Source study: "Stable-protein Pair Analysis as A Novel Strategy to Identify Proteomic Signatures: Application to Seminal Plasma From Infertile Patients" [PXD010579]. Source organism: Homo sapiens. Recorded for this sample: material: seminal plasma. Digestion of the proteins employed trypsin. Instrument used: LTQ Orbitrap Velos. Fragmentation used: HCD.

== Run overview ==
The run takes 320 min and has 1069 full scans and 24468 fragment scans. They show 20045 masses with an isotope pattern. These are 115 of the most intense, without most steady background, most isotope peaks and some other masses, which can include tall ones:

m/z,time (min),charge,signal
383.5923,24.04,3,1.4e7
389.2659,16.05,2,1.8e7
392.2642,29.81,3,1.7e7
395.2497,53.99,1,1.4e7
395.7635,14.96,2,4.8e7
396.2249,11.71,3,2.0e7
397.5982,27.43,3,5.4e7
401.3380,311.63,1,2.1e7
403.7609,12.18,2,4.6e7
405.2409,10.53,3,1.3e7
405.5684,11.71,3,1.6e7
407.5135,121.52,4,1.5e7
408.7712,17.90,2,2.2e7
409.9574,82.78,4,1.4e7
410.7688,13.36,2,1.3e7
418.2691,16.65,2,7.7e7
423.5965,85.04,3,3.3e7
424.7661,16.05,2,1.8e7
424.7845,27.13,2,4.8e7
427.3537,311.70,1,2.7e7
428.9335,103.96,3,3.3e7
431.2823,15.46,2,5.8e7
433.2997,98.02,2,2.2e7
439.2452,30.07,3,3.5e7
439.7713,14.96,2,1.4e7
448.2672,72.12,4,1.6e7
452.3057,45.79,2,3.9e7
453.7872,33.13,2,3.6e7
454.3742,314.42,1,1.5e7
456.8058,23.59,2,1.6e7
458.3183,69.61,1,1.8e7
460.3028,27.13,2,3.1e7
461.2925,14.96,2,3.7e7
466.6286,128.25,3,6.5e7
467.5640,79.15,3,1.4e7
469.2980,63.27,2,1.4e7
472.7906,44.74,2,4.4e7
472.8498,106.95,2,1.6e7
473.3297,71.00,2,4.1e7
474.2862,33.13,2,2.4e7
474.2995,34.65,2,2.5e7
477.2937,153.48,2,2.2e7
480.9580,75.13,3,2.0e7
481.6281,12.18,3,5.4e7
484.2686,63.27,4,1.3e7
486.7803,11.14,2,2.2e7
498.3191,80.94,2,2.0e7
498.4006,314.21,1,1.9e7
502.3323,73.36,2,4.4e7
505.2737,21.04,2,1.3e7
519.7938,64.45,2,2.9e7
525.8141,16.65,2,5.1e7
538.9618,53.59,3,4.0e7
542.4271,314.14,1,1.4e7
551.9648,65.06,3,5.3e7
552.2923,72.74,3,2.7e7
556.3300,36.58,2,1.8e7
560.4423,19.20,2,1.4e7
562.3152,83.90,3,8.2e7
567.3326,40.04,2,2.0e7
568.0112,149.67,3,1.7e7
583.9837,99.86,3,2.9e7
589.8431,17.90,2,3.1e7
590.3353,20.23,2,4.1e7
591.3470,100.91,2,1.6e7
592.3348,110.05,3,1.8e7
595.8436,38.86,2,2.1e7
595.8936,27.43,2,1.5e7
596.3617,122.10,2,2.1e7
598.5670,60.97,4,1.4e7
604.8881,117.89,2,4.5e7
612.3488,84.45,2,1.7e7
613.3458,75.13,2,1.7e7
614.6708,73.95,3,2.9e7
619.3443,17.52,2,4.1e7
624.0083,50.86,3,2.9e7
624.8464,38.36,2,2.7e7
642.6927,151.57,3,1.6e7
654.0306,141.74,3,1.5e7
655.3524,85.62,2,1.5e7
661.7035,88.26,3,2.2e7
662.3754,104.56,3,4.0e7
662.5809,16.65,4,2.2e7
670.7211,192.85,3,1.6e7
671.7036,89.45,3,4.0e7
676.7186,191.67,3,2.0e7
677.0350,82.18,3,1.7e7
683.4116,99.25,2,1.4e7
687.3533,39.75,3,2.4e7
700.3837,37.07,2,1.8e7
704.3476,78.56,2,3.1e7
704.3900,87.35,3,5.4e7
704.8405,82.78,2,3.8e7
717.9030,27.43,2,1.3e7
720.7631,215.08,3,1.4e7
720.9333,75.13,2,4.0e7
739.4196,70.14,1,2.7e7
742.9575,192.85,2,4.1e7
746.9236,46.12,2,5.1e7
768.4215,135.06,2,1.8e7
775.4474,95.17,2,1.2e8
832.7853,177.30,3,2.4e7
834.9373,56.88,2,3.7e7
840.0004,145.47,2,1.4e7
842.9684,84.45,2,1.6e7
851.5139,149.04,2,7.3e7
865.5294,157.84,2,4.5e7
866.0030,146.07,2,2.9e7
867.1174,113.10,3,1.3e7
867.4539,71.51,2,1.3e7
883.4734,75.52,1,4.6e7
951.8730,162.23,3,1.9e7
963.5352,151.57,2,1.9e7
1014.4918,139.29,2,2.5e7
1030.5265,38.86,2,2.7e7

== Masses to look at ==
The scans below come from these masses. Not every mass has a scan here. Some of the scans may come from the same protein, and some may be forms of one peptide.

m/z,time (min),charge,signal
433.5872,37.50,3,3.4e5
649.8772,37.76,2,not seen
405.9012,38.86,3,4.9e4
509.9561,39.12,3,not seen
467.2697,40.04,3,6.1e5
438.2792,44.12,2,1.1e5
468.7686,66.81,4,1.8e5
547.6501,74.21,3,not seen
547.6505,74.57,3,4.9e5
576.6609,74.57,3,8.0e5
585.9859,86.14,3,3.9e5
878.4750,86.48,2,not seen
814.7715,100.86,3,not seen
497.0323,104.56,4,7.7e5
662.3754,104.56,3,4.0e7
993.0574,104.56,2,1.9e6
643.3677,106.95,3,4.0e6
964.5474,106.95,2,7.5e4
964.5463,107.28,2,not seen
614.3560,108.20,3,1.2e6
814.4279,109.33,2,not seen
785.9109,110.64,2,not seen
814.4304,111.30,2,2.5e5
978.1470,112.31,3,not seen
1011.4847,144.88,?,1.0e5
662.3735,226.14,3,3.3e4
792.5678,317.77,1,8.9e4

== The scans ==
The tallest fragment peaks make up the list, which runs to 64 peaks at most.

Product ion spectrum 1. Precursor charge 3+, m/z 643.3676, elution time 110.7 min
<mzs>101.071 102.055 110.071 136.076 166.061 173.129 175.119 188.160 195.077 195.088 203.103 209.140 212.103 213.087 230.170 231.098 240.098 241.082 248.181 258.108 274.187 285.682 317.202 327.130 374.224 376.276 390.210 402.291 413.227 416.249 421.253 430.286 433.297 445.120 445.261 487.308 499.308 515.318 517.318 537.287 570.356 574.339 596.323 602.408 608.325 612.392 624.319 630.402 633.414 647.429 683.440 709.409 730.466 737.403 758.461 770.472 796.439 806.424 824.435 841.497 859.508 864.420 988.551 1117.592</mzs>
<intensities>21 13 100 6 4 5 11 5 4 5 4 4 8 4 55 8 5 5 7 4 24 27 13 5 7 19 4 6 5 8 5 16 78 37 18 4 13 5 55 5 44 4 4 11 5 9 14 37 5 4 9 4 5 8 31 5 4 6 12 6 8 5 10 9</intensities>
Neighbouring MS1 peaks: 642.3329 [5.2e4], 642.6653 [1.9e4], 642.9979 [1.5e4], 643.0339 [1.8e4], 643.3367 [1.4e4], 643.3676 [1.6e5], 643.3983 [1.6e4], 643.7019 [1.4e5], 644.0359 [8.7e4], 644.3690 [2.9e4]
Potential peptides:
1. (tmt)-SISIQTEEQIHGK(tmt)	near certain, 99%
Source protein: Semenogelin-2 (SEMG2, Q02383)
Annotation:
101.07 → immonium Q
102.06 → immonium E
110.07 → immonium H
195.09 → int(HG)
203.10 → int(TE-CO)
213.09 → int(TE-H2O)
230.17 → whole tag
231.10 → int(TE)
240.10 → int(EQ-H2O)
258.11 → int(EQ)
285.68 → y3^2
317.20 → b1
376.28 → y1
402.29 → a2
430.29 → b2
433.30 → y2
499.31 → b3-H2O
517.32 → b3
570.36 → y3
602.41 → a4
612.39 → b4-H2O
630.40 → b4
683.44 → y4
730.47 → a5
758.46 → b5
841.50 → b6-H2O
859.51 → b6
988.55 → b7
1117.59 → b8

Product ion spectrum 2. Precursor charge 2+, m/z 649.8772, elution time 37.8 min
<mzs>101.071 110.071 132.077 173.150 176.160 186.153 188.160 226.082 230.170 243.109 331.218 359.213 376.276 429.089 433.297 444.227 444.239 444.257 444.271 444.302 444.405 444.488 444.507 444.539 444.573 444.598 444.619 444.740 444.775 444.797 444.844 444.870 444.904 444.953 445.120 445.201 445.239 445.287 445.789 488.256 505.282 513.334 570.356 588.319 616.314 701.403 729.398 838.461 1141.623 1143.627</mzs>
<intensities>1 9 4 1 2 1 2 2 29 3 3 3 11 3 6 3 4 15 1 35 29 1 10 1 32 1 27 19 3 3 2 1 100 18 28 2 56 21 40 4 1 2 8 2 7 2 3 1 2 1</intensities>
Compared with scan 1, the neutral mass is about 629.34 Da lighter. The peaks in common include that scan's y1, y2 and y3. Moved by the same mass: scan 1's b7 to 359.21 (b1 here), b8 to 488.26 (b2 here).
Potential peptides:
1. (tmt)-EEQIHGK(tmt)	likely, 75%
Source protein: Semenogelin-2 (SEMG2, Q02383), if the peptide is right
Annotation:
101.07 → immonium Q
110.07 → immonium H
230.17 → whole tag
331.22 → a1
359.21 → b1
376.28 → y1
433.30 → y2
488.26 → b2
570.36 → y3
588.32 → a3
616.31 → b3
701.40 → a4
729.40 → b4

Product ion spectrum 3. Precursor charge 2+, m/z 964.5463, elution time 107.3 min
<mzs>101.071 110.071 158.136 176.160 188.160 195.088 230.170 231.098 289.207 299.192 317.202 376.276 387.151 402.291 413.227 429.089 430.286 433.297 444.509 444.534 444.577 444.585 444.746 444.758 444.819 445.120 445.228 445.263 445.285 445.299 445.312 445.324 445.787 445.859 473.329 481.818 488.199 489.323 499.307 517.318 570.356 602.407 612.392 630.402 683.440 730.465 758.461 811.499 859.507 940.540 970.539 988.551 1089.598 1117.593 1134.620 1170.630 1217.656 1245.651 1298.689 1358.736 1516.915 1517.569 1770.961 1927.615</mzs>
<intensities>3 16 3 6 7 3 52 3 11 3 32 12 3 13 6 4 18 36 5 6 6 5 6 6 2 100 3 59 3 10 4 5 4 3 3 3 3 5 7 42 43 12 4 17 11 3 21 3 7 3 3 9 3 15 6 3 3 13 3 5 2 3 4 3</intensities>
Same neutral mass as scan 1, in a different charge state, but 3 min earlier. The peaks in common include scan 1's b5, b6, b7, b8, y1, y2, y3 and y4.
Potential peptides:
1. (tmt)-SISIQTEEQIHGK(tmt)	near certain, 99%
Source protein: Semenogelin-2 (SEMG2, Q02383)
Annotation:
101.07 → immonium Q
110.07 → immonium H
195.09 → int(HG)
230.17 → whole tag
231.10 → int(TE)
289.21 → a1
317.20 → b1
376.28 → y1
387.15 → int(EEQ)
402.29 → a2
430.29 → b2
433.30 → y2
488.20 → int(QTEE)
489.32 → a3
499.31 → b3-H2O
517.32 → b3
570.36 → y3
602.41 → a4
612.39 → b4-H2O
630.40 → b4
683.44 → y4
730.47 → a5
758.46 → b5
811.50 → y5
859.51 → b6
940.54 → y6
970.54 → b7-H2O
988.55 → b7
1089.60 → a8
1117.59 → b8
1170.63 → y8
1217.66 → a9
1245.65 → b9
1298.69 → y9
1358.74 → b10

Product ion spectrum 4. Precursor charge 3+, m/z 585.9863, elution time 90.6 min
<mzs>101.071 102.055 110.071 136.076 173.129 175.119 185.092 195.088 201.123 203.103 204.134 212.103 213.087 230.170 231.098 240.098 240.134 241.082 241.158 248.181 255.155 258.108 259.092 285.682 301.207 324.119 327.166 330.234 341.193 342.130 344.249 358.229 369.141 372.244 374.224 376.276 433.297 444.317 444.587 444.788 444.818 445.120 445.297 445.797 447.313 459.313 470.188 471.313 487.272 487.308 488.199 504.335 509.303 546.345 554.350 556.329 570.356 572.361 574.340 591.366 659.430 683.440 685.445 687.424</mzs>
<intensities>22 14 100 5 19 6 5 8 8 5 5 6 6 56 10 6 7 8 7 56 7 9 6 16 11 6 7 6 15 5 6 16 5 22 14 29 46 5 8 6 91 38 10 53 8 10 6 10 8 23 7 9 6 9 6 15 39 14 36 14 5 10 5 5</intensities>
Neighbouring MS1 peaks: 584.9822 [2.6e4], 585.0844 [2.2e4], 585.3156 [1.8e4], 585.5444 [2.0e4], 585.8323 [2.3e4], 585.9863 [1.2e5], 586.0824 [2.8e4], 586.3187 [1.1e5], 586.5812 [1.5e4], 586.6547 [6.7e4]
Against scan 3, the neutral mass is about 172.14 Da lighter. The peaks in common include that scan's y1, y2, y3 and y4.
Potential peptides:
1. GSISIQTEEQIHGK(tmt)	likely, 75%
Source protein: Semenogelin-2 (SEMG2, Q02383), if the peptide is right
Annotation:
101.07 → immonium Q
102.06 → immonium E
110.07 → immonium H
230.17 → whole tag
240.13 → b3-H2O
285.68 → y3^2
327.17 → b4-H2O
376.28 → y1
433.30 → y2
488.20 → int(QTEE)
570.36 → y3
683.44 → y4

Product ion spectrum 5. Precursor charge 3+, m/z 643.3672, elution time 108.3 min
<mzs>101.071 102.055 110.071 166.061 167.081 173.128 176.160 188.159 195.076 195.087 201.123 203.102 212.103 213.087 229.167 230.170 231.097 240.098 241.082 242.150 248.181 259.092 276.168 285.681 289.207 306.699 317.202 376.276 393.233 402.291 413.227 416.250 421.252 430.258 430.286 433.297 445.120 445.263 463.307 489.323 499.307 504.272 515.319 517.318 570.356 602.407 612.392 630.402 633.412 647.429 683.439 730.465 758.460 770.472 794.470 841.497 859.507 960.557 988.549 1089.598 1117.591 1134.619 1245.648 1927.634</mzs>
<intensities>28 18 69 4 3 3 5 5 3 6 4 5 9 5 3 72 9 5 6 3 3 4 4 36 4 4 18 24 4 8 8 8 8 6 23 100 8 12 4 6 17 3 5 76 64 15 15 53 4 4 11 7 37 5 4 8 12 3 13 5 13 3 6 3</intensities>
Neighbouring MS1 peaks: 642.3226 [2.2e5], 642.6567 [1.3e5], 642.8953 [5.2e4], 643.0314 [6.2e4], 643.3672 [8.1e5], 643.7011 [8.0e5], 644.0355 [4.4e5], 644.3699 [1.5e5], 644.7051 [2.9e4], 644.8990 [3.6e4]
Same precursor as scan 1, but 2 min earlier. Shared peaks include that scan's b6, b7, b8, y1, y2, y3, y3^2 and y4.
Potential peptides:
1. (tmt)-SISIQTEEQIHGK(tmt)	near certain, 99%
Source protein: Semenogelin-2 (SEMG2, Q02383)
Annotation:
101.07 → immonium Q
102.06 → immonium E
110.07 → immonium H
173.13 → int(IS-CO)
195.09 → int(HG)
201.12 → int(IS)
203.10 → int(TE-CO)
213.09 → int(TE-H2O)
230.17 → whole tag
231.10 → int(TE)
241.08 → int(EE-H2O)
242.15 → int(IQ)
259.09 → int(EE)
285.68 → y3^2
289.21 → a1
317.20 → b1
376.28 → y1
402.29 → a2
430.29 → b2
433.30 → y2
489.32 → a3
499.31 → b3-H2O
517.32 → b3
570.36 → y3
602.41 → a4
612.39 → b4-H2O
630.40 → b4
683.44 → y4
730.47 → a5
758.46 → b5
794.47 → y5-NH3
841.50 → b6-H2O
859.51 → b6
960.56 → a7
988.55 → b7
1089.60 → a8
1117.59 → b8
1245.65 → b9

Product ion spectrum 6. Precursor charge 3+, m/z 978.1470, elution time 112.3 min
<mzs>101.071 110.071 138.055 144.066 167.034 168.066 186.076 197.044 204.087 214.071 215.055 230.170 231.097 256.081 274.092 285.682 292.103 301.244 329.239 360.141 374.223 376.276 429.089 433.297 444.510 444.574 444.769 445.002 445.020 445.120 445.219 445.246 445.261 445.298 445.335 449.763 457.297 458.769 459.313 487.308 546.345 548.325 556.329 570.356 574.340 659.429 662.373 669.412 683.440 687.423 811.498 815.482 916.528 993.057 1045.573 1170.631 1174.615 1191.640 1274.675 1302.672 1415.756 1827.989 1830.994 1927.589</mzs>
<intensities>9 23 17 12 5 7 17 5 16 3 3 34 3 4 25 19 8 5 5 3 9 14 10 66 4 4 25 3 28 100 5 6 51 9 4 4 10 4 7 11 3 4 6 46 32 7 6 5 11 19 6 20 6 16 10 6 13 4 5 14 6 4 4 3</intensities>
Potential peptides:
1. (tmt)-GSISIQTEEQIHGK(tmt) plus O-linked sugar of composition HexNAc1Hex1NeuAc2 (+947.323 Da), site not determined	very likely, 90%
Source protein: Semenogelin-2 (SEMG2, Q02383)
Annotation:
101.07 → immonium Q
110.07 → immonium H
138.06 → ox HexNAc fragment
144.07 → ox HexNAc fragment
168.07 → ox HexNAc-2H2O
186.08 → ox HexNAc-H2O
204.09 → ox HexNAc
230.17 → whole tag
231.10 → int(TE)
274.09 → ox NeuAc-H2O
285.68 → y3^2
292.10 → ox NeuAc
360.14 → int(TEE)
374.22 → b2
376.28 → y1
433.30 → y2
459.31 → a3
487.31 → b3
546.35 → a4
556.33 → b4-H2O
570.36 → y3
574.34 → b4
659.43 → a5
662.37 → Y0^3
669.41 → b5-H2O
683.44 → y4
687.42 → b5
811.50 → y5
815.48 → b6
916.53 → b7
993.06 → Y0^2
1045.57 → b8
1170.63 → y8
1174.62 → b9
1274.68 → a10
1302.67 → b10
1415.76 → b11

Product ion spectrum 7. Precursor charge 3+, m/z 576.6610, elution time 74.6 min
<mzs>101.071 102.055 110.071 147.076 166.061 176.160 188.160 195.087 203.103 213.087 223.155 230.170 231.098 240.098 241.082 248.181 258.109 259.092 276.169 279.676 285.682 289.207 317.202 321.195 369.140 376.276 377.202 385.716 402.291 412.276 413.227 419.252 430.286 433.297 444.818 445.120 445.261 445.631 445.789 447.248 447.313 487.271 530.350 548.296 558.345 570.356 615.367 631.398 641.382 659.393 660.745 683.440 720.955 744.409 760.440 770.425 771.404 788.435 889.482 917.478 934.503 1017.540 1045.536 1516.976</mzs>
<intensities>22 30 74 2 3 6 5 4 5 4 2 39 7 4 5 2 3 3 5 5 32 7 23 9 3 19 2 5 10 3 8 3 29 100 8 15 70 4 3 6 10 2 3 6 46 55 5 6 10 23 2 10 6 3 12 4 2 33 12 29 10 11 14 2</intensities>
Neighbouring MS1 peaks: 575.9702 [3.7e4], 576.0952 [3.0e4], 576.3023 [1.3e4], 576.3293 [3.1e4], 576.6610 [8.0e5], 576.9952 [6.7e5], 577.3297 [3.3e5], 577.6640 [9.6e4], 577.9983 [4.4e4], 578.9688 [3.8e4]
Relative to scan 3, the neutral mass is about 200.12 Da lighter. Shared peaks include that scan's b1, b2, y1, y2, y3 and y4. Shifted by that mass: that scan's b5 to 558.35 (b3 here), b6 to 659.39 (b4 here), b7 to 788.44 (b5 here), b8 to 917.48 (b6 here), b9 to 1045.54 (b7 here).
Potential peptides:
1. (tmt)-SIQTEEQIHGK(tmt)	near certain, 99%
Source protein: Semenogelin-2 (SEMG2, Q02383)
Annotation:
101.07 → immonium Q
102.06 → immonium E
110.07 → immonium H
195.09 → int(HG)
203.10 → int(TE-CO)
213.09 → int(TE-H2O)
230.17 → whole tag
231.10 → int(TE)
240.10 → int(EQ-H2O)
241.08 → int(EE-H2O)
258.11 → int(EQ)
259.09 → int(EE)
285.68 → y3^2
289.21 → a1
317.20 → b1
376.28 → y1
402.29 → a2
412.28 → b2-H2O
430.29 → b2
433.30 → y2
530.35 → a3
558.35 → b3
570.36 → y3
631.40 → a4
641.38 → b4-H2O
659.39 → b4
683.44 → y4
760.44 → a5
770.43 → b5-H2O
771.40 → b5-NH3
788.44 → b5
889.48 → a6
917.48 → b6
1017.54 → a7
1045.54 → b7

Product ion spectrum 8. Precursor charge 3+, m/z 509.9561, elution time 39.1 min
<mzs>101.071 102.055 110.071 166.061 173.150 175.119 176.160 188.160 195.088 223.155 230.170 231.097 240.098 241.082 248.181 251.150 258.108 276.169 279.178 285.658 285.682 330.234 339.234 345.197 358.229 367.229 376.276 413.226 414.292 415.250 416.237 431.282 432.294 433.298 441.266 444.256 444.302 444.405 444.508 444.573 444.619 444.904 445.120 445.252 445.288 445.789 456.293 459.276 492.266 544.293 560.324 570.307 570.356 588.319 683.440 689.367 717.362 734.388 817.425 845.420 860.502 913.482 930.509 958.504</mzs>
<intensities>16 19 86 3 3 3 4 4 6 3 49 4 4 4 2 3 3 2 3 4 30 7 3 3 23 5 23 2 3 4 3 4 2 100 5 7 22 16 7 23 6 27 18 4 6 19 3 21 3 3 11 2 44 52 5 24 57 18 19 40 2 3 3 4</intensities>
Compared with scan 7, this peptide measures about 200.11 Da lighter. Shared peaks include that scan's y1, y2, y3, y3^2 and y4. Shifted by that mass: scan 7's b3 to 358.23 (b1 here), b4 to 459.28 (b2 here), b5 to 588.32 (b3 here), b6 to 717.36 (b4 here), b7 to 845.42 (b5 here).
Potential peptides:
1. (tmt)-QTEEQIHGK(tmt)	near certain, 99%
Source protein: Semenogelin-2 (SEMG2, Q02383)
Annotation:
101.07 → immonium Q
102.06 → immonium E
110.07 → immonium H
195.09 → int(HG)
223.16 → int(IH-CO)
230.17 → whole tag
231.10 → int(TE)
240.10 → int(EQ-H2O)
251.15 → int(IH)
258.11 → int(EQ)
285.68 → y3^2
330.23 → a1
358.23 → b1
376.28 → y1
431.28 → a2
433.30 → y2
441.27 → b2-H2O
459.28 → b2
560.32 → a3
570.31 → b3-H2O
570.36 → y3
588.32 → b3
683.44 → y4
689.37 → a4
717.36 → b4
817.43 → a5
845.42 → b5
930.51 → a6
958.50 → b6

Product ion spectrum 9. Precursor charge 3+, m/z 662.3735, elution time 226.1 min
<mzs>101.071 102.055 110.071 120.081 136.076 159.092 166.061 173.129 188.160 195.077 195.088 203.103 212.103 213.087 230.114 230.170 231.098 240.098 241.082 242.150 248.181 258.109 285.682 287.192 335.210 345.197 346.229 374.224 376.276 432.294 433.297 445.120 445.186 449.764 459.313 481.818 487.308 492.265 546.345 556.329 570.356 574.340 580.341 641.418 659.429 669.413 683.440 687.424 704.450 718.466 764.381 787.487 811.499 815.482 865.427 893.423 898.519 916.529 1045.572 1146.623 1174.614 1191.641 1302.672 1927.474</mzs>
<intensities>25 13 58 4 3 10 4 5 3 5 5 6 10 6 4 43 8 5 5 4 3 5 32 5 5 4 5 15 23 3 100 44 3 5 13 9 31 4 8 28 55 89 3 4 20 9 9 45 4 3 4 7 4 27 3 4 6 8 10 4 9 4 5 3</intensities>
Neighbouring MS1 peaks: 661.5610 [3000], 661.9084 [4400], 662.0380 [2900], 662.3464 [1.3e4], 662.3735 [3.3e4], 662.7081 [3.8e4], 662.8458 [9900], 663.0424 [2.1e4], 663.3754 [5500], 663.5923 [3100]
Compared with scan 1, this peptide measures about 57.02 Da heavier. Shared peaks include scan 1's y1, y2, y3, y3^2 and y4. Shifted by that mass: that scan's b1 to 374.22 (b2 here), b2 to 487.31 (b3 here), b3 to 574.34 (b4 here), b4 to 687.42 (b5 here), b5 to 815.48 (b6 here).
Potential peptides:
1. (tmt)-GSISIQTEEQIHGK(tmt)	near certain, 99%
Source protein: Semenogelin-2 (SEMG2, Q02383)
Annotation:
101.07 → immonium Q
102.06 → immonium E
110.07 → immonium H
195.09 → int(HG)
203.10 → int(TE-CO)
212.10 → int(QT-H2O)
213.09 → int(TE-H2O)
230.11 → int(QT)
230.17 → whole tag
231.10 → int(TE)
240.10 → int(EQ-H2O)
242.15 → int(IQ)
258.11 → int(EQ)
285.68 → y3^2
287.19 → b1
346.23 → a2
374.22 → b2
376.28 → y1
433.30 → y2
459.31 → a3
487.31 → b3
546.35 → a4
556.33 → b4-H2O
570.36 → y3
574.34 → b4
659.43 → a5
669.41 → b5-H2O
683.44 → y4
687.42 → b5
787.49 → a6
811.50 → y5
815.48 → b6
898.52 → b7-H2O
916.53 → b7
1045.57 → b8
1146.62 → a9
1174.61 → b9
1302.67 → b10

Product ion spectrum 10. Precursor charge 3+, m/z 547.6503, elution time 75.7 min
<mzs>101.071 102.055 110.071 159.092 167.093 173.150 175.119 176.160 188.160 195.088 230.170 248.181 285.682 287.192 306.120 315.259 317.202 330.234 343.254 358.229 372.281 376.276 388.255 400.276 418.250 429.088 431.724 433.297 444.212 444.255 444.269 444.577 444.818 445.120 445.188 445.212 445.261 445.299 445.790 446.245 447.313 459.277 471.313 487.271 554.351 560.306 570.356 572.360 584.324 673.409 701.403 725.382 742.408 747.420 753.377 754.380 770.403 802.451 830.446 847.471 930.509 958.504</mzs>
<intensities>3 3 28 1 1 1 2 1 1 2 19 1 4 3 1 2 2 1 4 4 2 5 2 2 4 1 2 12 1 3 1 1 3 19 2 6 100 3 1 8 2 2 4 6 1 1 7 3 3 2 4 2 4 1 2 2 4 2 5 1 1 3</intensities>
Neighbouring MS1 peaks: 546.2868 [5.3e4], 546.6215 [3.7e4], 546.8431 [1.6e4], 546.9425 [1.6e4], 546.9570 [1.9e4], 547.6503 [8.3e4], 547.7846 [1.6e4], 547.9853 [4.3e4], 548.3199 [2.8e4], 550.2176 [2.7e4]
Compared with scan 7, the neutral mass is about 87.03 Da lighter. The two peak together, so the shorter may have broken off the longer in the ion source. Shared peaks include that scan's y1, y2, y3 and y3^2. Shifted by that mass: that scan's b2 to 343.25 (b1 here), b3 to 471.31 (b2 here), b4 to 572.36 (b3 here), b5 to 701.40 (b4 here), b6 to 830.45 (b5 here).
Potential peptides:
1. (tmt)-IQTEEQIHGK(tmt)	near certain, 99%
Source protein: Semenogelin-2 (SEMG2, Q02383)
Annotation:
101.07 → immonium Q
102.06 → immonium E
110.07 → immonium H
230.17 → whole tag
285.68 → y3^2
315.26 → a1
343.25 → b1
376.28 → y1
433.30 → y2
471.31 → b2
554.35 → b3-H2O
570.36 → y3
572.36 → b3
673.41 → a4
701.40 → b4
802.45 → a5
830.45 → b5
930.51 → a6
958.50 → b6

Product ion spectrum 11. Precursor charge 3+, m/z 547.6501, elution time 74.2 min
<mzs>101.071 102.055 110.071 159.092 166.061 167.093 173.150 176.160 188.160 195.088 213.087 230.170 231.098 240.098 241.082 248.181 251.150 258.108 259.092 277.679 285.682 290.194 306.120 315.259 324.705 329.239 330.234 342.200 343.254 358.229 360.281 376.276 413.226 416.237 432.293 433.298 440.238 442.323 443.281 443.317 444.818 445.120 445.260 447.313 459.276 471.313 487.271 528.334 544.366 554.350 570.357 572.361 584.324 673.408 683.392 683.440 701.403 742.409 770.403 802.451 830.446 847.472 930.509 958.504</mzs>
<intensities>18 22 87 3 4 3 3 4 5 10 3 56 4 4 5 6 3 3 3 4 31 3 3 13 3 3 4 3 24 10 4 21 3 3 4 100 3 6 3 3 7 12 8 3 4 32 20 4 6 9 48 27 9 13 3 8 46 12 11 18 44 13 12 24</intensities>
The same precursor as scan 10. Recurring here: scan 10's b3, b4, b5, b6, y1, y2, y3 and y3^2.
Potential peptides:
1. (tmt)-IQTEEQIHGK(tmt)	near certain, 99%
Source protein: Semenogelin-2 (SEMG2, Q02383)
Annotation:
101.07 → immonium Q
102.06 → immonium E
110.07 → immonium H
167.09 → int(HG-CO)
195.09 → int(HG)
213.09 → int(TE-H2O)
230.17 → whole tag
231.10 → int(TE)
240.10 → int(EQ-H2O)
241.08 → int(EE-H2O)
251.15 → int(IH)
258.11 → int(EQ)
259.09 → int(EE)
285.68 → y3^2
315.26 → a1
343.25 → b1
376.28 → y1
433.30 → y2
443.32 → a2
471.31 → b2
544.37 → a3
554.35 → b3-H2O
570.36 → y3
572.36 → b3
673.41 → a4
683.39 → b4-H2O
683.44 → y4
701.40 → b4
802.45 → a5
830.45 → b5
930.51 → a6
958.50 → b6

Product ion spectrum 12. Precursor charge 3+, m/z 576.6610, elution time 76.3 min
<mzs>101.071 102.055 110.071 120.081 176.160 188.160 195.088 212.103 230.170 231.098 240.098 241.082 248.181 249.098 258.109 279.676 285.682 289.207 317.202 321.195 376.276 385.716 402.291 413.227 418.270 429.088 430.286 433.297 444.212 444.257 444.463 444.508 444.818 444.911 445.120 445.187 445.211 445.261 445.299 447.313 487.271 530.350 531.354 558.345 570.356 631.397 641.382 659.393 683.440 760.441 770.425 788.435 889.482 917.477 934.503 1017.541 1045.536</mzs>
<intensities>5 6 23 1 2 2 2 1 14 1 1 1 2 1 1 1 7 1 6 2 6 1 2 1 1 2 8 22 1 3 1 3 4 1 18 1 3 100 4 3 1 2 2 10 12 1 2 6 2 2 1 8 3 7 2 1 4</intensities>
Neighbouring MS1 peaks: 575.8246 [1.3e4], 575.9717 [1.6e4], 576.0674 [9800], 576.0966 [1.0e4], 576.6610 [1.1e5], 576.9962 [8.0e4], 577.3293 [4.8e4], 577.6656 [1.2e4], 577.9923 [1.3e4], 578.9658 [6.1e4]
The same precursor as scan 7, but 2 min later. The peaks in common include that scan's b5, b6, b7, y1, y2, y3, y3^2 and y4.
Potential peptides:
1. (tmt)-SIQTEEQIHGK(tmt)	near certain, 99%
Source protein: Semenogelin-2 (SEMG2, Q02383)
Annotation:
101.07 → immonium Q
102.06 → immonium E
110.07 → immonium H
230.17 → whole tag
285.68 → y3^2
289.21 → a1
317.20 → b1
376.28 → y1
402.29 → a2
430.29 → b2
433.30 → y2
530.35 → a3
558.35 → b3
570.36 → y3
631.40 → a4
641.38 → b4-H2O
659.39 → b4
683.44 → y4
760.44 → a5
770.43 → b5-H2O
788.44 → b5
889.48 → a6
917.48 → b6
1017.54 → a7
1045.54 → b7

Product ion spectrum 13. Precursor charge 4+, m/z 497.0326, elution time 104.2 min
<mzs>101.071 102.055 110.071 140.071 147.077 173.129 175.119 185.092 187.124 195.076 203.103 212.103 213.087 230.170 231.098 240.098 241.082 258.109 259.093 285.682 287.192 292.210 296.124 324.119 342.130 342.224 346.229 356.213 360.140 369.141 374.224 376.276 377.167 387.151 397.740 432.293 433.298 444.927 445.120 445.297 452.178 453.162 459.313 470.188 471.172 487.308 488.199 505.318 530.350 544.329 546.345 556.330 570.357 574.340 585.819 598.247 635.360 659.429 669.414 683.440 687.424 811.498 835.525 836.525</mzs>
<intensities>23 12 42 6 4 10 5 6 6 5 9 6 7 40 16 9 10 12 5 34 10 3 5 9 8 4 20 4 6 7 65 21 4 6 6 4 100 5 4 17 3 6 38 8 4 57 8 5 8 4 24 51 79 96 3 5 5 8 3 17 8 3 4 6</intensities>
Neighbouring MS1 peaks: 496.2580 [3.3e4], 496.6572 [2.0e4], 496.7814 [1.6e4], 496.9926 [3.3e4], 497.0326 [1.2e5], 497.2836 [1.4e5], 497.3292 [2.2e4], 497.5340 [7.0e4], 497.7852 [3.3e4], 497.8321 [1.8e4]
The same neutral mass as scan 9, at another charge, but 122 min earlier. The peaks in common include that scan's b4, b5, y1, y2, y3, y3^2, y4 and y5.
Potential peptides:
1. (tmt)-GSISIQTEEQIHGK(tmt)	near certain, 99%
Source protein: Semenogelin-2 (SEMG2, Q02383)
Annotation:
101.07 → immonium Q
102.06 → immonium E
110.07 → immonium H
203.10 → int(TE-CO)
213.09 → int(TE-H2O)
230.17 → whole tag
231.10 → int(TE)
240.10 → int(EQ-H2O)
241.08 → int(EE-H2O)
258.11 → int(EQ)
259.09 → int(EE)
285.68 → y3^2
287.19 → b1
342.13 → int(TEE-H2O)
342.22 → y4^2
346.23 → a2
356.21 → b2-H2O
360.14 → int(TEE)
369.14 → int(EEQ-H2O)
374.22 → b2
376.28 → y1
387.15 → int(EEQ)
397.74 → y5-NH3^2
433.30 → y2
459.31 → a3
487.31 → b3
488.20 → int(QTEE)
546.35 → a4
556.33 → b4-H2O
570.36 → y3
574.34 → b4
585.82 → y8^2
659.43 → a5
669.41 → b5-H2O
683.44 → y4
687.42 → b5
811.50 → y5

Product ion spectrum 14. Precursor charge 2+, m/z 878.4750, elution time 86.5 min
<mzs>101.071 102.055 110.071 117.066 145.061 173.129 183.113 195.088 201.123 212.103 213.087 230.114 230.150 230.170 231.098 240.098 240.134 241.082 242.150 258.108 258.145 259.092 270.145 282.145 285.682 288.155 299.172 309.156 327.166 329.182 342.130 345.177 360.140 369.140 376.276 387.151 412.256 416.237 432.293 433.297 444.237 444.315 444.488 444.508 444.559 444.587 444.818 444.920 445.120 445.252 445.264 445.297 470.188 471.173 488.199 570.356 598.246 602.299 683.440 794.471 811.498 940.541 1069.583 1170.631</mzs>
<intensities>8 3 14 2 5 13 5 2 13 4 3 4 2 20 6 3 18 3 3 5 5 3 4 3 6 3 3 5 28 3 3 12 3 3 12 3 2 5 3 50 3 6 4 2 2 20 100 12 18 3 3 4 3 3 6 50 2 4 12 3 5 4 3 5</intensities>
Relative to scan 9, this peptide measures about 229.16 Da lighter. Recurring here: scan 9's y1, y2, y3, y4 and y5. Shifted by that mass: scan 9's b2 to 145.06, b3 to 258.15, b4 to 345.18.
Potential peptides:
1. GSISIQTEEQIHGK(tmt)	near certain, 99%
Source protein: Semenogelin-2 (SEMG2, Q02383)
Annotation:
101.07 → immonium Q
102.06 → immonium E
110.07 → immonium H
117.07 → a2
145.06 → b2
173.13 → int(SI-CO)
183.11 → int(SI-H2O)
195.09 → int(HG)
201.12 → int(SI)
212.10 → int(QT-H2O)
213.09 → int(TE-H2O)
230.11 → int(QT)
230.15 → a3
230.17 → whole tag
231.10 → int(TE)
240.10 → int(EQ-H2O)
240.13 → b3-H2O
241.08 → int(EE-H2O)
242.15 → int(IQ)
258.11 → int(EQ)
258.15 → b3
259.09 → int(EE)
270.15 → int(SIS-H2O)
288.16 → int(SIS)
327.17 → b4-H2O
329.18 → int(SIQ)
342.13 → int(TEE-H2O)
345.18 → b4
360.14 → int(TEE)
369.14 → int(EEQ-H2O)
376.28 → y1
387.15 → int(EEQ)
433.30 → y2
488.20 → int(QTEE)
570.36 → y3
683.44 → y4
794.47 → y5-NH3
811.50 → y5
940.54 → y6
1069.58 → y7
1170.63 → y8

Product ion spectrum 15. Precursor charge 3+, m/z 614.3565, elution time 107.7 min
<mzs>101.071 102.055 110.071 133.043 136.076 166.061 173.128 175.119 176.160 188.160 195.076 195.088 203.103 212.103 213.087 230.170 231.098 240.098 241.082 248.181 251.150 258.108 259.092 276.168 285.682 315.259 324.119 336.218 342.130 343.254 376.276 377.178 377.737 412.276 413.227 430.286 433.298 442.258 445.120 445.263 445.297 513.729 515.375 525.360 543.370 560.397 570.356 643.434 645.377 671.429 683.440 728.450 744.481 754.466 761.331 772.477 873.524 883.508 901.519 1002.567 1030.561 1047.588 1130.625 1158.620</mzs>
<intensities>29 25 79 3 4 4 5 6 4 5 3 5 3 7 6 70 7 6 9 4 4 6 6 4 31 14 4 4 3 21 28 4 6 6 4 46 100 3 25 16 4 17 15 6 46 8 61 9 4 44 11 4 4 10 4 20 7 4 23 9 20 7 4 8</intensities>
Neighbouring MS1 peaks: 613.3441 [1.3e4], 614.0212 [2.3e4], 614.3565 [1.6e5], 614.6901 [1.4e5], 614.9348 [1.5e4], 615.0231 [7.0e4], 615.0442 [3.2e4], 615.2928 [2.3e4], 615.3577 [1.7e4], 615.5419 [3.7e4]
Relative to scan 14, the neutral mass is about 85.11 Da heavier. Recurring here: scan 14's y1, y2, y3 and y4. Moved by the same mass: that scan's b3 to 343.25 (b1 here), b4 to 430.29 (b2 here).
Potential peptides:
1. (tmt)-ISIQTEEQIHGK(tmt)	near certain, 99%
Source protein: Semenogelin-2 (SEMG2, Q02383)
Annotation:
101.07 → immonium Q
102.06 → immonium E
110.07 → immonium H
195.09 → int(HG)
203.10 → int(TE-CO)
213.09 → int(TE-H2O)
230.17 → whole tag
231.10 → int(TE)
240.10 → int(EQ-H2O)
241.08 → int(EE-H2O)
251.15 → int(IH)
258.11 → int(EQ)
259.09 → int(EE)
285.68 → y3^2
315.26 → a1
343.25 → b1
376.28 → y1
412.28 → b2-H2O
430.29 → b2
433.30 → y2
515.38 → a3
525.36 → b3-H2O
543.37 → b3
570.36 → y3
643.43 → a4
671.43 → b4
683.44 → y4
744.48 → a5
754.47 → b5-H2O
772.48 → b5
873.52 → a6
883.51 → b6-H2O
901.52 → b6
1002.57 → a7
1030.56 → b7
1130.63 → a8
1158.62 → b8

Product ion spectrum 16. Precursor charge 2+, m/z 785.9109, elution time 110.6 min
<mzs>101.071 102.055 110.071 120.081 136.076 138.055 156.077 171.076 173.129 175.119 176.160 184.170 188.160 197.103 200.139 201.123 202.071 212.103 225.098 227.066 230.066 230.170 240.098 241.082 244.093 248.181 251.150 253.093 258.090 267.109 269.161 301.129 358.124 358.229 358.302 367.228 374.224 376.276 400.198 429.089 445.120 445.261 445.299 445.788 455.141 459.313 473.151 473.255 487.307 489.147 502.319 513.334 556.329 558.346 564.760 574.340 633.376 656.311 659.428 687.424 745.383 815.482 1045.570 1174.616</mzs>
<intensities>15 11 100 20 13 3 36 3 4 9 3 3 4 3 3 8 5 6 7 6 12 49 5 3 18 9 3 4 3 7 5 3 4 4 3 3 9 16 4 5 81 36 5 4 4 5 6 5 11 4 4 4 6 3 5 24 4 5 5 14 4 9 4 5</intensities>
Compared with scan 9, this peptide measures about 414.29 Da lighter. The peaks in common include scan 9's b2, b3, b4, b5, b6, b8 and b9.
Potential peptides:
1. (tmt)-GSISIQTEEQIH	very likely, 90%
Source protein: Semenogelin-2 (SEMG2, Q02383)
Annotation:
101.07 → immonium Q
102.06 → immonium E
110.07 → immonium H
156.08 → y1
230.17 → whole tag
251.15 → y2-H2O
269.16 → y2
374.22 → b2
459.31 → a3
487.31 → b3
556.33 → b4-H2O
574.34 → b4
659.43 → a5
687.42 → b5
815.48 → b6
1045.57 → b8
1174.62 → b9

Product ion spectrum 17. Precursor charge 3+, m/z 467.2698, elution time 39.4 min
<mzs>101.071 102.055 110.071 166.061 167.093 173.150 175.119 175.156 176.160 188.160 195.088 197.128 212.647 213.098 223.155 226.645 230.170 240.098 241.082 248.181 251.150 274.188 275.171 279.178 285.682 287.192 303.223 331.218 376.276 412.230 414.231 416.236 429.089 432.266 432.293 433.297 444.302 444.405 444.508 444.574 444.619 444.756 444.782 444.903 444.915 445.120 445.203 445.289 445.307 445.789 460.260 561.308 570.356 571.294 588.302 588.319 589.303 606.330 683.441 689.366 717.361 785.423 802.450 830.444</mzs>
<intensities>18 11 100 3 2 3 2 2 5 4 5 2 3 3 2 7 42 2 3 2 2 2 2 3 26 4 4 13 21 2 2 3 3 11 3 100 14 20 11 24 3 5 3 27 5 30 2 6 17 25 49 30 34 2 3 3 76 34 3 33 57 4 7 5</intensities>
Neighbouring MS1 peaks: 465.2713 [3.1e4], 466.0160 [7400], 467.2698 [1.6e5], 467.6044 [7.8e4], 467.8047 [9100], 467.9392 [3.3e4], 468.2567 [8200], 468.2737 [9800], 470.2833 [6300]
Relative to scan 8, the neutral mass is about 128.06 Da lighter. The peaks in common include scan 8's y1, y2, y3, y3^2 and y4. Shifted by that mass: that scan's b2 to 331.22 (b1 here), b3 to 460.26 (b2 here), b4 to 589.30 (b3 here), b5 to 717.36 (b4 here), b6 to 830.44 (b5 here).
Potential peptides:
1. (tmt)-TEEQIHGK(tmt)	near certain, 99%
Source protein: Semenogelin-2 (SEMG2, Q02383)
Annotation:
101.07 → immonium Q
102.06 → immonium E
110.07 → immonium H
167.09 → int(HG-CO)
195.09 → int(HG)
223.16 → int(IH-CO)
230.17 → whole tag
251.15 → int(IH)
285.68 → y3^2
303.22 → a1
331.22 → b1
376.28 → y1
432.27 → a2
433.30 → y2
460.26 → b2
561.31 → a3
570.36 → y3
571.29 → b3-H2O
589.30 → b3
683.44 → y4
689.37 → a4
717.36 → b4
802.45 → a5
830.44 → b5

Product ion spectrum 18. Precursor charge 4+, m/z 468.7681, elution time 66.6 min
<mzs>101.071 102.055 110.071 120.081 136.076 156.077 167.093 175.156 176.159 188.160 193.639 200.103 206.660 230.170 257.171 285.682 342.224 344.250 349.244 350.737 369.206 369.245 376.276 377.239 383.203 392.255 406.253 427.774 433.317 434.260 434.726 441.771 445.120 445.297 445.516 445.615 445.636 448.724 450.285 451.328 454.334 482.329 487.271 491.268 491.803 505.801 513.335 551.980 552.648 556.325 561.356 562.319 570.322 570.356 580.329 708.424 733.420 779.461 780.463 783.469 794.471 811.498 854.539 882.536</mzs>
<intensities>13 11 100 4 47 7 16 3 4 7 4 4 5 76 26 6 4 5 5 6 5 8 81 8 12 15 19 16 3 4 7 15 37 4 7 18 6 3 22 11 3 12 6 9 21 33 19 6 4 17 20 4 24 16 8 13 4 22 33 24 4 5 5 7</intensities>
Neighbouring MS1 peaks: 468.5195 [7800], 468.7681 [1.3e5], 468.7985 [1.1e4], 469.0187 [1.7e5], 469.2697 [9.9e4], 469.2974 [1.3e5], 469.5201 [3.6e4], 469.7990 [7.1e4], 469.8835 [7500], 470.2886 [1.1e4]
Potential peptides:
1. (tmt)-RIPSQAQEYGHK(tmt)	near certain, 99%
Source protein: Semenogelin-2 (SEMG2, Q02383)
Annotation:
101.07 → immonium Q
102.06 → immonium E
110.07 → immonium H
136.08 → immonium Y
193.64 → b1^2
200.10 → int(QA)
230.17 → whole tag
257.17 → y2^2
285.68 → y3^2
342.22 → b4^2
376.28 → y1
406.25 → b5^2
441.77 → b6^2
482.33 → b2-NH3
505.80 → b7^2
513.34 → y2
570.32 → b8^2
570.36 → y3
733.42 → y4
794.47 → b5-NH3
811.50 → b5
854.54 → a6
882.54 → b6

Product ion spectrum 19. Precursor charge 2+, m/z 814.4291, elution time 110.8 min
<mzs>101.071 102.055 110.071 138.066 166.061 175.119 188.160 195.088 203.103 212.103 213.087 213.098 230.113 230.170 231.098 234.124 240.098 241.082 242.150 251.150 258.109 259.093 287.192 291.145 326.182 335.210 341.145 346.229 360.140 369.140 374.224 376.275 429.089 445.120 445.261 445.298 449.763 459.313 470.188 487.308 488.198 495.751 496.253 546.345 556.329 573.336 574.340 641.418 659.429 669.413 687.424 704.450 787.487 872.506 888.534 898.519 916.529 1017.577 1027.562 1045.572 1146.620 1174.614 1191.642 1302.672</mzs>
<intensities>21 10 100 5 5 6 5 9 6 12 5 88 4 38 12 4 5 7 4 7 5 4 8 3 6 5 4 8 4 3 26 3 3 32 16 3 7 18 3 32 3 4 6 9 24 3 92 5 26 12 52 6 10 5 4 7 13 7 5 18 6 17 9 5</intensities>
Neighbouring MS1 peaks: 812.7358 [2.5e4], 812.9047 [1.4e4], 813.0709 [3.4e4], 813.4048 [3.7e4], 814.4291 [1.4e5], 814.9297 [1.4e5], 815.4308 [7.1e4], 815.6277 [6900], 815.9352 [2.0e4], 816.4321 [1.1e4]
Against scan 16, the neutral mass is about 57.04 Da heavier. The peaks in common include scan 16's b2, b3, b4, b5, b8 and b9.
Potential peptides:
1. (tmt)-GSISIQTEEQIHG	near certain, 99%
Source protein: Semenogelin-2 (SEMG2, Q02383)
Annotation:
101.07 → immonium Q
102.06 → immonium E
110.07 → immonium H
195.09 → y2-H2O
203.10 → int(TE-CO)
212.10 → int(QT-H2O)
213.09 → int(TE-H2O)
213.10 → y2
230.11 → int(QT)
230.17 → whole tag
231.10 → int(TE)
240.10 → int(EQ-H2O)
241.08 → int(EE-H2O)
242.15 → int(IQ)
251.15 → int(IH)
258.11 → int(EQ)
259.09 → int(EE)
287.19 → b1
326.18 → y3
346.23 → a2
360.14 → int(TEE)
374.22 → b2
459.31 → a3
487.31 → b3
488.20 → int(QTEE)
546.35 → a4
556.33 → b4-H2O
574.34 → b4
659.43 → a5
669.41 → b5-H2O
687.42 → b5
888.53 → a7
898.52 → b7-H2O
916.53 → b7
1017.58 → a8
1027.56 → b8-H2O
1045.57 → b8
1146.62 → a9
1174.61 → b9
1302.67 → b10

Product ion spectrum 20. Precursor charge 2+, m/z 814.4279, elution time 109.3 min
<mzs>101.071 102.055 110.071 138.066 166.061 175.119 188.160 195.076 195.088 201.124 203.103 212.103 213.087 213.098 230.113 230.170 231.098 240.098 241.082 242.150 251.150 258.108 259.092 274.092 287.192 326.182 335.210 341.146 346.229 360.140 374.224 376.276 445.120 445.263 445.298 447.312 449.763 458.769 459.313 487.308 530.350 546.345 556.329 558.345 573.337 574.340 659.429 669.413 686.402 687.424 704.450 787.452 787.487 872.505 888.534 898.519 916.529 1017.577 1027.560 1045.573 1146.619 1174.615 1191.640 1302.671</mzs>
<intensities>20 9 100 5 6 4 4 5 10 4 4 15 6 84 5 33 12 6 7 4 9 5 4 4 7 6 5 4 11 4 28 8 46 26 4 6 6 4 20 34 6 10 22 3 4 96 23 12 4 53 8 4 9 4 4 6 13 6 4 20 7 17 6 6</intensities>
The same precursor as scan 19. Recurring here: that scan's b4, b5, b7, b8, b9, b10, y2 and y3.
Potential peptides:
1. (tmt)-GSISIQTEEQIHG	near certain, 99%
Source protein: Semenogelin-2 (SEMG2, Q02383)
Annotation:
101.07 → immonium Q
102.06 → immonium E
110.07 → immonium H
195.09 → y2-H2O
201.12 → int(SI)
203.10 → int(TE-CO)
212.10 → int(QT-H2O)
213.09 → int(TE-H2O)
213.10 → y2
230.11 → int(QT)
230.17 → whole tag
231.10 → int(TE)
240.10 → int(EQ-H2O)
241.08 → int(EE-H2O)
242.15 → int(IQ)
251.15 → int(IH)
258.11 → int(EQ)
259.09 → int(EE)
287.19 → b1
326.18 → y3
346.23 → a2
360.14 → int(TEE)
374.22 → b2
459.31 → a3
487.31 → b3
546.35 → a4
556.33 → b4-H2O
574.34 → b4
659.43 → a5
669.41 → b5-H2O
687.42 → b5
888.53 → a7
898.52 → b7-H2O
916.53 → b7
1017.58 → a8
1027.56 → b8-H2O
1045.57 → b8
1146.62 → a9
1174.62 → b9
1302.67 → b10

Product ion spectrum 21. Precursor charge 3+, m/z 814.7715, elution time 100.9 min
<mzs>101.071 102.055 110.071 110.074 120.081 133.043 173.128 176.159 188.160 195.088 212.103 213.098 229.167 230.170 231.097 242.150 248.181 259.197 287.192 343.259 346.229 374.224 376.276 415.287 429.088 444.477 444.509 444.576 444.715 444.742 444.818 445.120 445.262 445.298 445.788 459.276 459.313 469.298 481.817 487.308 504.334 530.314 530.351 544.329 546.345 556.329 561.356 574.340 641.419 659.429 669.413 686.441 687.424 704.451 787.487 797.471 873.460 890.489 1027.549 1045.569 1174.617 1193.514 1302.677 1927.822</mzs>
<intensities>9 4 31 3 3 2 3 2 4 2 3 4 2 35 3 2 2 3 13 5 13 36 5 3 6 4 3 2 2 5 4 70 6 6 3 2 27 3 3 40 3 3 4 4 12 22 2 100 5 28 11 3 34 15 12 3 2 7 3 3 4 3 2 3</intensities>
Compared with scan 13, the neutral mass is about 457.19 Da heavier. The peaks in common include that scan's b1, b2, b3, b4 and b5. Shifted by that mass: that scan's y2 to 890.49 (y6 here), y3 to 1027.55 (y7 here).
Potential peptides:
1. (tmt)-GSISIQTEEQIHGK(tmt)SQNQ	near certain, 99%
Source protein: Semenogelin-2 (SEMG2, Q02383)
Annotation:
101.07 → immonium Q
102.06 → immonium E
110.07 → immonium H
195.09 → int(HG)
230.17 → whole tag
231.10 → int(TE)
242.15 → int(IQ)
259.20 → a1
287.19 → b1
346.23 → a2
374.22 → b2
415.29 → int(GK(tmt))
445.30 → int(K(tmt)S)
459.31 → a3
469.30 → b3-H2O
487.31 → b3
546.35 → a4
556.33 → b4-H2O
574.34 → b4
659.43 → a5
669.41 → b5-H2O
687.42 → b5
797.47 → b6-H2O
873.46 → y6-NH3
890.49 → y6
1027.55 → y7
1045.57 → b8
1174.62 → b9
1302.68 → b10

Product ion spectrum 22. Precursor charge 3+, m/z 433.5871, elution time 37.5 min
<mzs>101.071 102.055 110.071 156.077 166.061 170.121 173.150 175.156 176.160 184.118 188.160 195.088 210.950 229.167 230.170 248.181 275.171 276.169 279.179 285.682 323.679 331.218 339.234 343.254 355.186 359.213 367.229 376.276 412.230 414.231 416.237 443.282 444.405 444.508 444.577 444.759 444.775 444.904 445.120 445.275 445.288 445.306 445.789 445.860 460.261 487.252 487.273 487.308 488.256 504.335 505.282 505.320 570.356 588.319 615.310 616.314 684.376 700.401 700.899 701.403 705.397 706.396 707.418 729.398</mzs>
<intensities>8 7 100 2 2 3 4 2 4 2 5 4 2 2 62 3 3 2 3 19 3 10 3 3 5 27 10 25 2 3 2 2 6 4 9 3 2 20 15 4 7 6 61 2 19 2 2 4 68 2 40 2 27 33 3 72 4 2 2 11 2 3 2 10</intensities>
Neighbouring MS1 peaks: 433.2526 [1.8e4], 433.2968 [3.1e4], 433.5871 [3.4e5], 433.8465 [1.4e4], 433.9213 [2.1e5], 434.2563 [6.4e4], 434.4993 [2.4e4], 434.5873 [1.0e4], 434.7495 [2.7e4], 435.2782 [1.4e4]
Compared with scan 17, this peptide measures about 101.05 Da lighter. Recurring here: scan 17's y1, y3 and y3^2. Moved by the same mass: that scan's b2 to 359.21 (b1 here), b3 to 488.26 (b2 here), b4 to 616.31 (b3 here), b5 to 729.40 (b4 here).
Potential peptides:
1. (tmt)-EEQIHGK(tmt)	likely, 75%
Source protein: Semenogelin-2 (SEMG2, Q02383), if the peptide is right
Annotation:
101.07 → immonium Q
102.06 → immonium E
110.07 → immonium H
195.09 → int(HG)
230.17 → whole tag
285.68 → y3^2
331.22 → a1
359.21 → b1
376.28 → y1
460.26 → a2
488.26 → b2
570.36 → y3
588.32 → a3
616.31 → b3
701.40 → a4
729.40 → b4

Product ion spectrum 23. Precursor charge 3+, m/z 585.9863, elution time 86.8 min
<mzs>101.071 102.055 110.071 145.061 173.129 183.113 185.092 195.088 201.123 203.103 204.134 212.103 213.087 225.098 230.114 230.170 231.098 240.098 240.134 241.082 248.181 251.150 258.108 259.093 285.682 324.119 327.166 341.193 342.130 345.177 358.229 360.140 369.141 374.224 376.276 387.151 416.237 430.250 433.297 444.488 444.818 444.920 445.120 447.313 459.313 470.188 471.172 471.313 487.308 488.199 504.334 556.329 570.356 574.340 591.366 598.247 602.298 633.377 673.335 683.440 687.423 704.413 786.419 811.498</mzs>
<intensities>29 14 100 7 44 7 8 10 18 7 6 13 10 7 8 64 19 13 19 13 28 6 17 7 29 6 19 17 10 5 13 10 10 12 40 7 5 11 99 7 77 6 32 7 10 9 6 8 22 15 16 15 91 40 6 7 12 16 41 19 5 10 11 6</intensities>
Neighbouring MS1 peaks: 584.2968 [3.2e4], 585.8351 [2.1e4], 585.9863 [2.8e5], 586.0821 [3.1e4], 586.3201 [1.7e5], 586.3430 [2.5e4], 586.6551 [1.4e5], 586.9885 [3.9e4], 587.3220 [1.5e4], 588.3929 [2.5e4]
Same neutral mass as scan 14, in a different charge state and at about the same time. Recurring here: scan 14's b2, b4, y1, y2, y3, y4 and y5.
Potential peptides:
1. GSISIQTEEQIHGK(tmt)	near certain, 99%
Source protein: Semenogelin-2 (SEMG2, Q02383)
Annotation:
101.07 → immonium Q
102.06 → immonium E
110.07 → immonium H
145.06 → b2
230.17 → whole tag
240.13 → b3-H2O
285.68 → y3^2
327.17 → b4-H2O
342.13 → int(TEE-H2O)
345.18 → b4
360.14 → int(TEE)
369.14 → int(EEQ-H2O)
376.28 → y1
387.15 → int(EEQ)
433.30 → y2
488.20 → int(QTEE)
570.36 → y3
683.44 → y4
811.50 → y5

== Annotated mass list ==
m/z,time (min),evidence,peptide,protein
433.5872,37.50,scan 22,(tmt)-EEQIHGK(tmt) (uncertain),"SEMG2, if the peptide is right"
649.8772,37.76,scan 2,(tmt)-EEQIHGK(tmt) (uncertain),"SEMG2, if the peptide is right"
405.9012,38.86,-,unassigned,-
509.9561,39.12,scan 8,(tmt)-QTEEQIHGK(tmt),SEMG2
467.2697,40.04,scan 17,(tmt)-TEEQIHGK(tmt),SEMG2
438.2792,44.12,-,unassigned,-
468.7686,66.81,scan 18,(tmt)-RIPSQAQEYGHK(tmt),SEMG2
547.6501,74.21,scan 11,(tmt)-IQTEEQIHGK(tmt),SEMG2
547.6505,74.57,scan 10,(tmt)-IQTEEQIHGK(tmt),SEMG2
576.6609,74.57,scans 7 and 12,(tmt)-SIQTEEQIHGK(tmt),SEMG2
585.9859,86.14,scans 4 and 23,GSISIQTEEQIHGK(tmt),SEMG2
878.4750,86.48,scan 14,GSISIQTEEQIHGK(tmt),SEMG2
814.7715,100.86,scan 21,(tmt)-GSISIQTEEQIHGK(tmt)SQNQ,SEMG2
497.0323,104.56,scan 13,(tmt)-GSISIQTEEQIHGK(tmt),SEMG2
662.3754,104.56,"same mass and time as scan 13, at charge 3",(tmt)-GSISIQTEEQIHGK(tmt),SEMG2
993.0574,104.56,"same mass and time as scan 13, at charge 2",(tmt)-GSISIQTEEQIHGK(tmt),SEMG2
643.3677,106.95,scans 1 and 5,(tmt)-SISIQTEEQIHGK(tmt),SEMG2
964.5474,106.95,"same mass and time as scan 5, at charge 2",(tmt)-SISIQTEEQIHGK(tmt),SEMG2
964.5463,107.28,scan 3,(tmt)-SISIQTEEQIHGK(tmt),SEMG2
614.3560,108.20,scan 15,(tmt)-ISIQTEEQIHGK(tmt),SEMG2
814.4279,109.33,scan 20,(tmt)-GSISIQTEEQIHG,SEMG2
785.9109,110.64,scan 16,(tmt)-GSISIQTEEQIH,SEMG2
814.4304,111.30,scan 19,(tmt)-GSISIQTEEQIHG,SEMG2
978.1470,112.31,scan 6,"(tmt)-GSISIQTEEQIHGK(tmt) plus O-linked sugar of composition HexNAc1Hex1NeuAc2 (+947.323 Da), site not determined",SEMG2
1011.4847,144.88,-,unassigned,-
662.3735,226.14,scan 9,(tmt)-GSISIQTEEQIHGK(tmt),SEMG2
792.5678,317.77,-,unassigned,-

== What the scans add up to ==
- Scans 1, 3, 5, 6, 7, 8, 9, 10, 11, 12, 13, 14, 15, 16, 17, 18, 19, 20, 21 and 23: 11 peptides of Semenogelin-2 (SEMG2, Q02383). These scans cover residues 372-389 and 391-402 of its 582 residues. Scans 2, 4 and 22 may belong here too.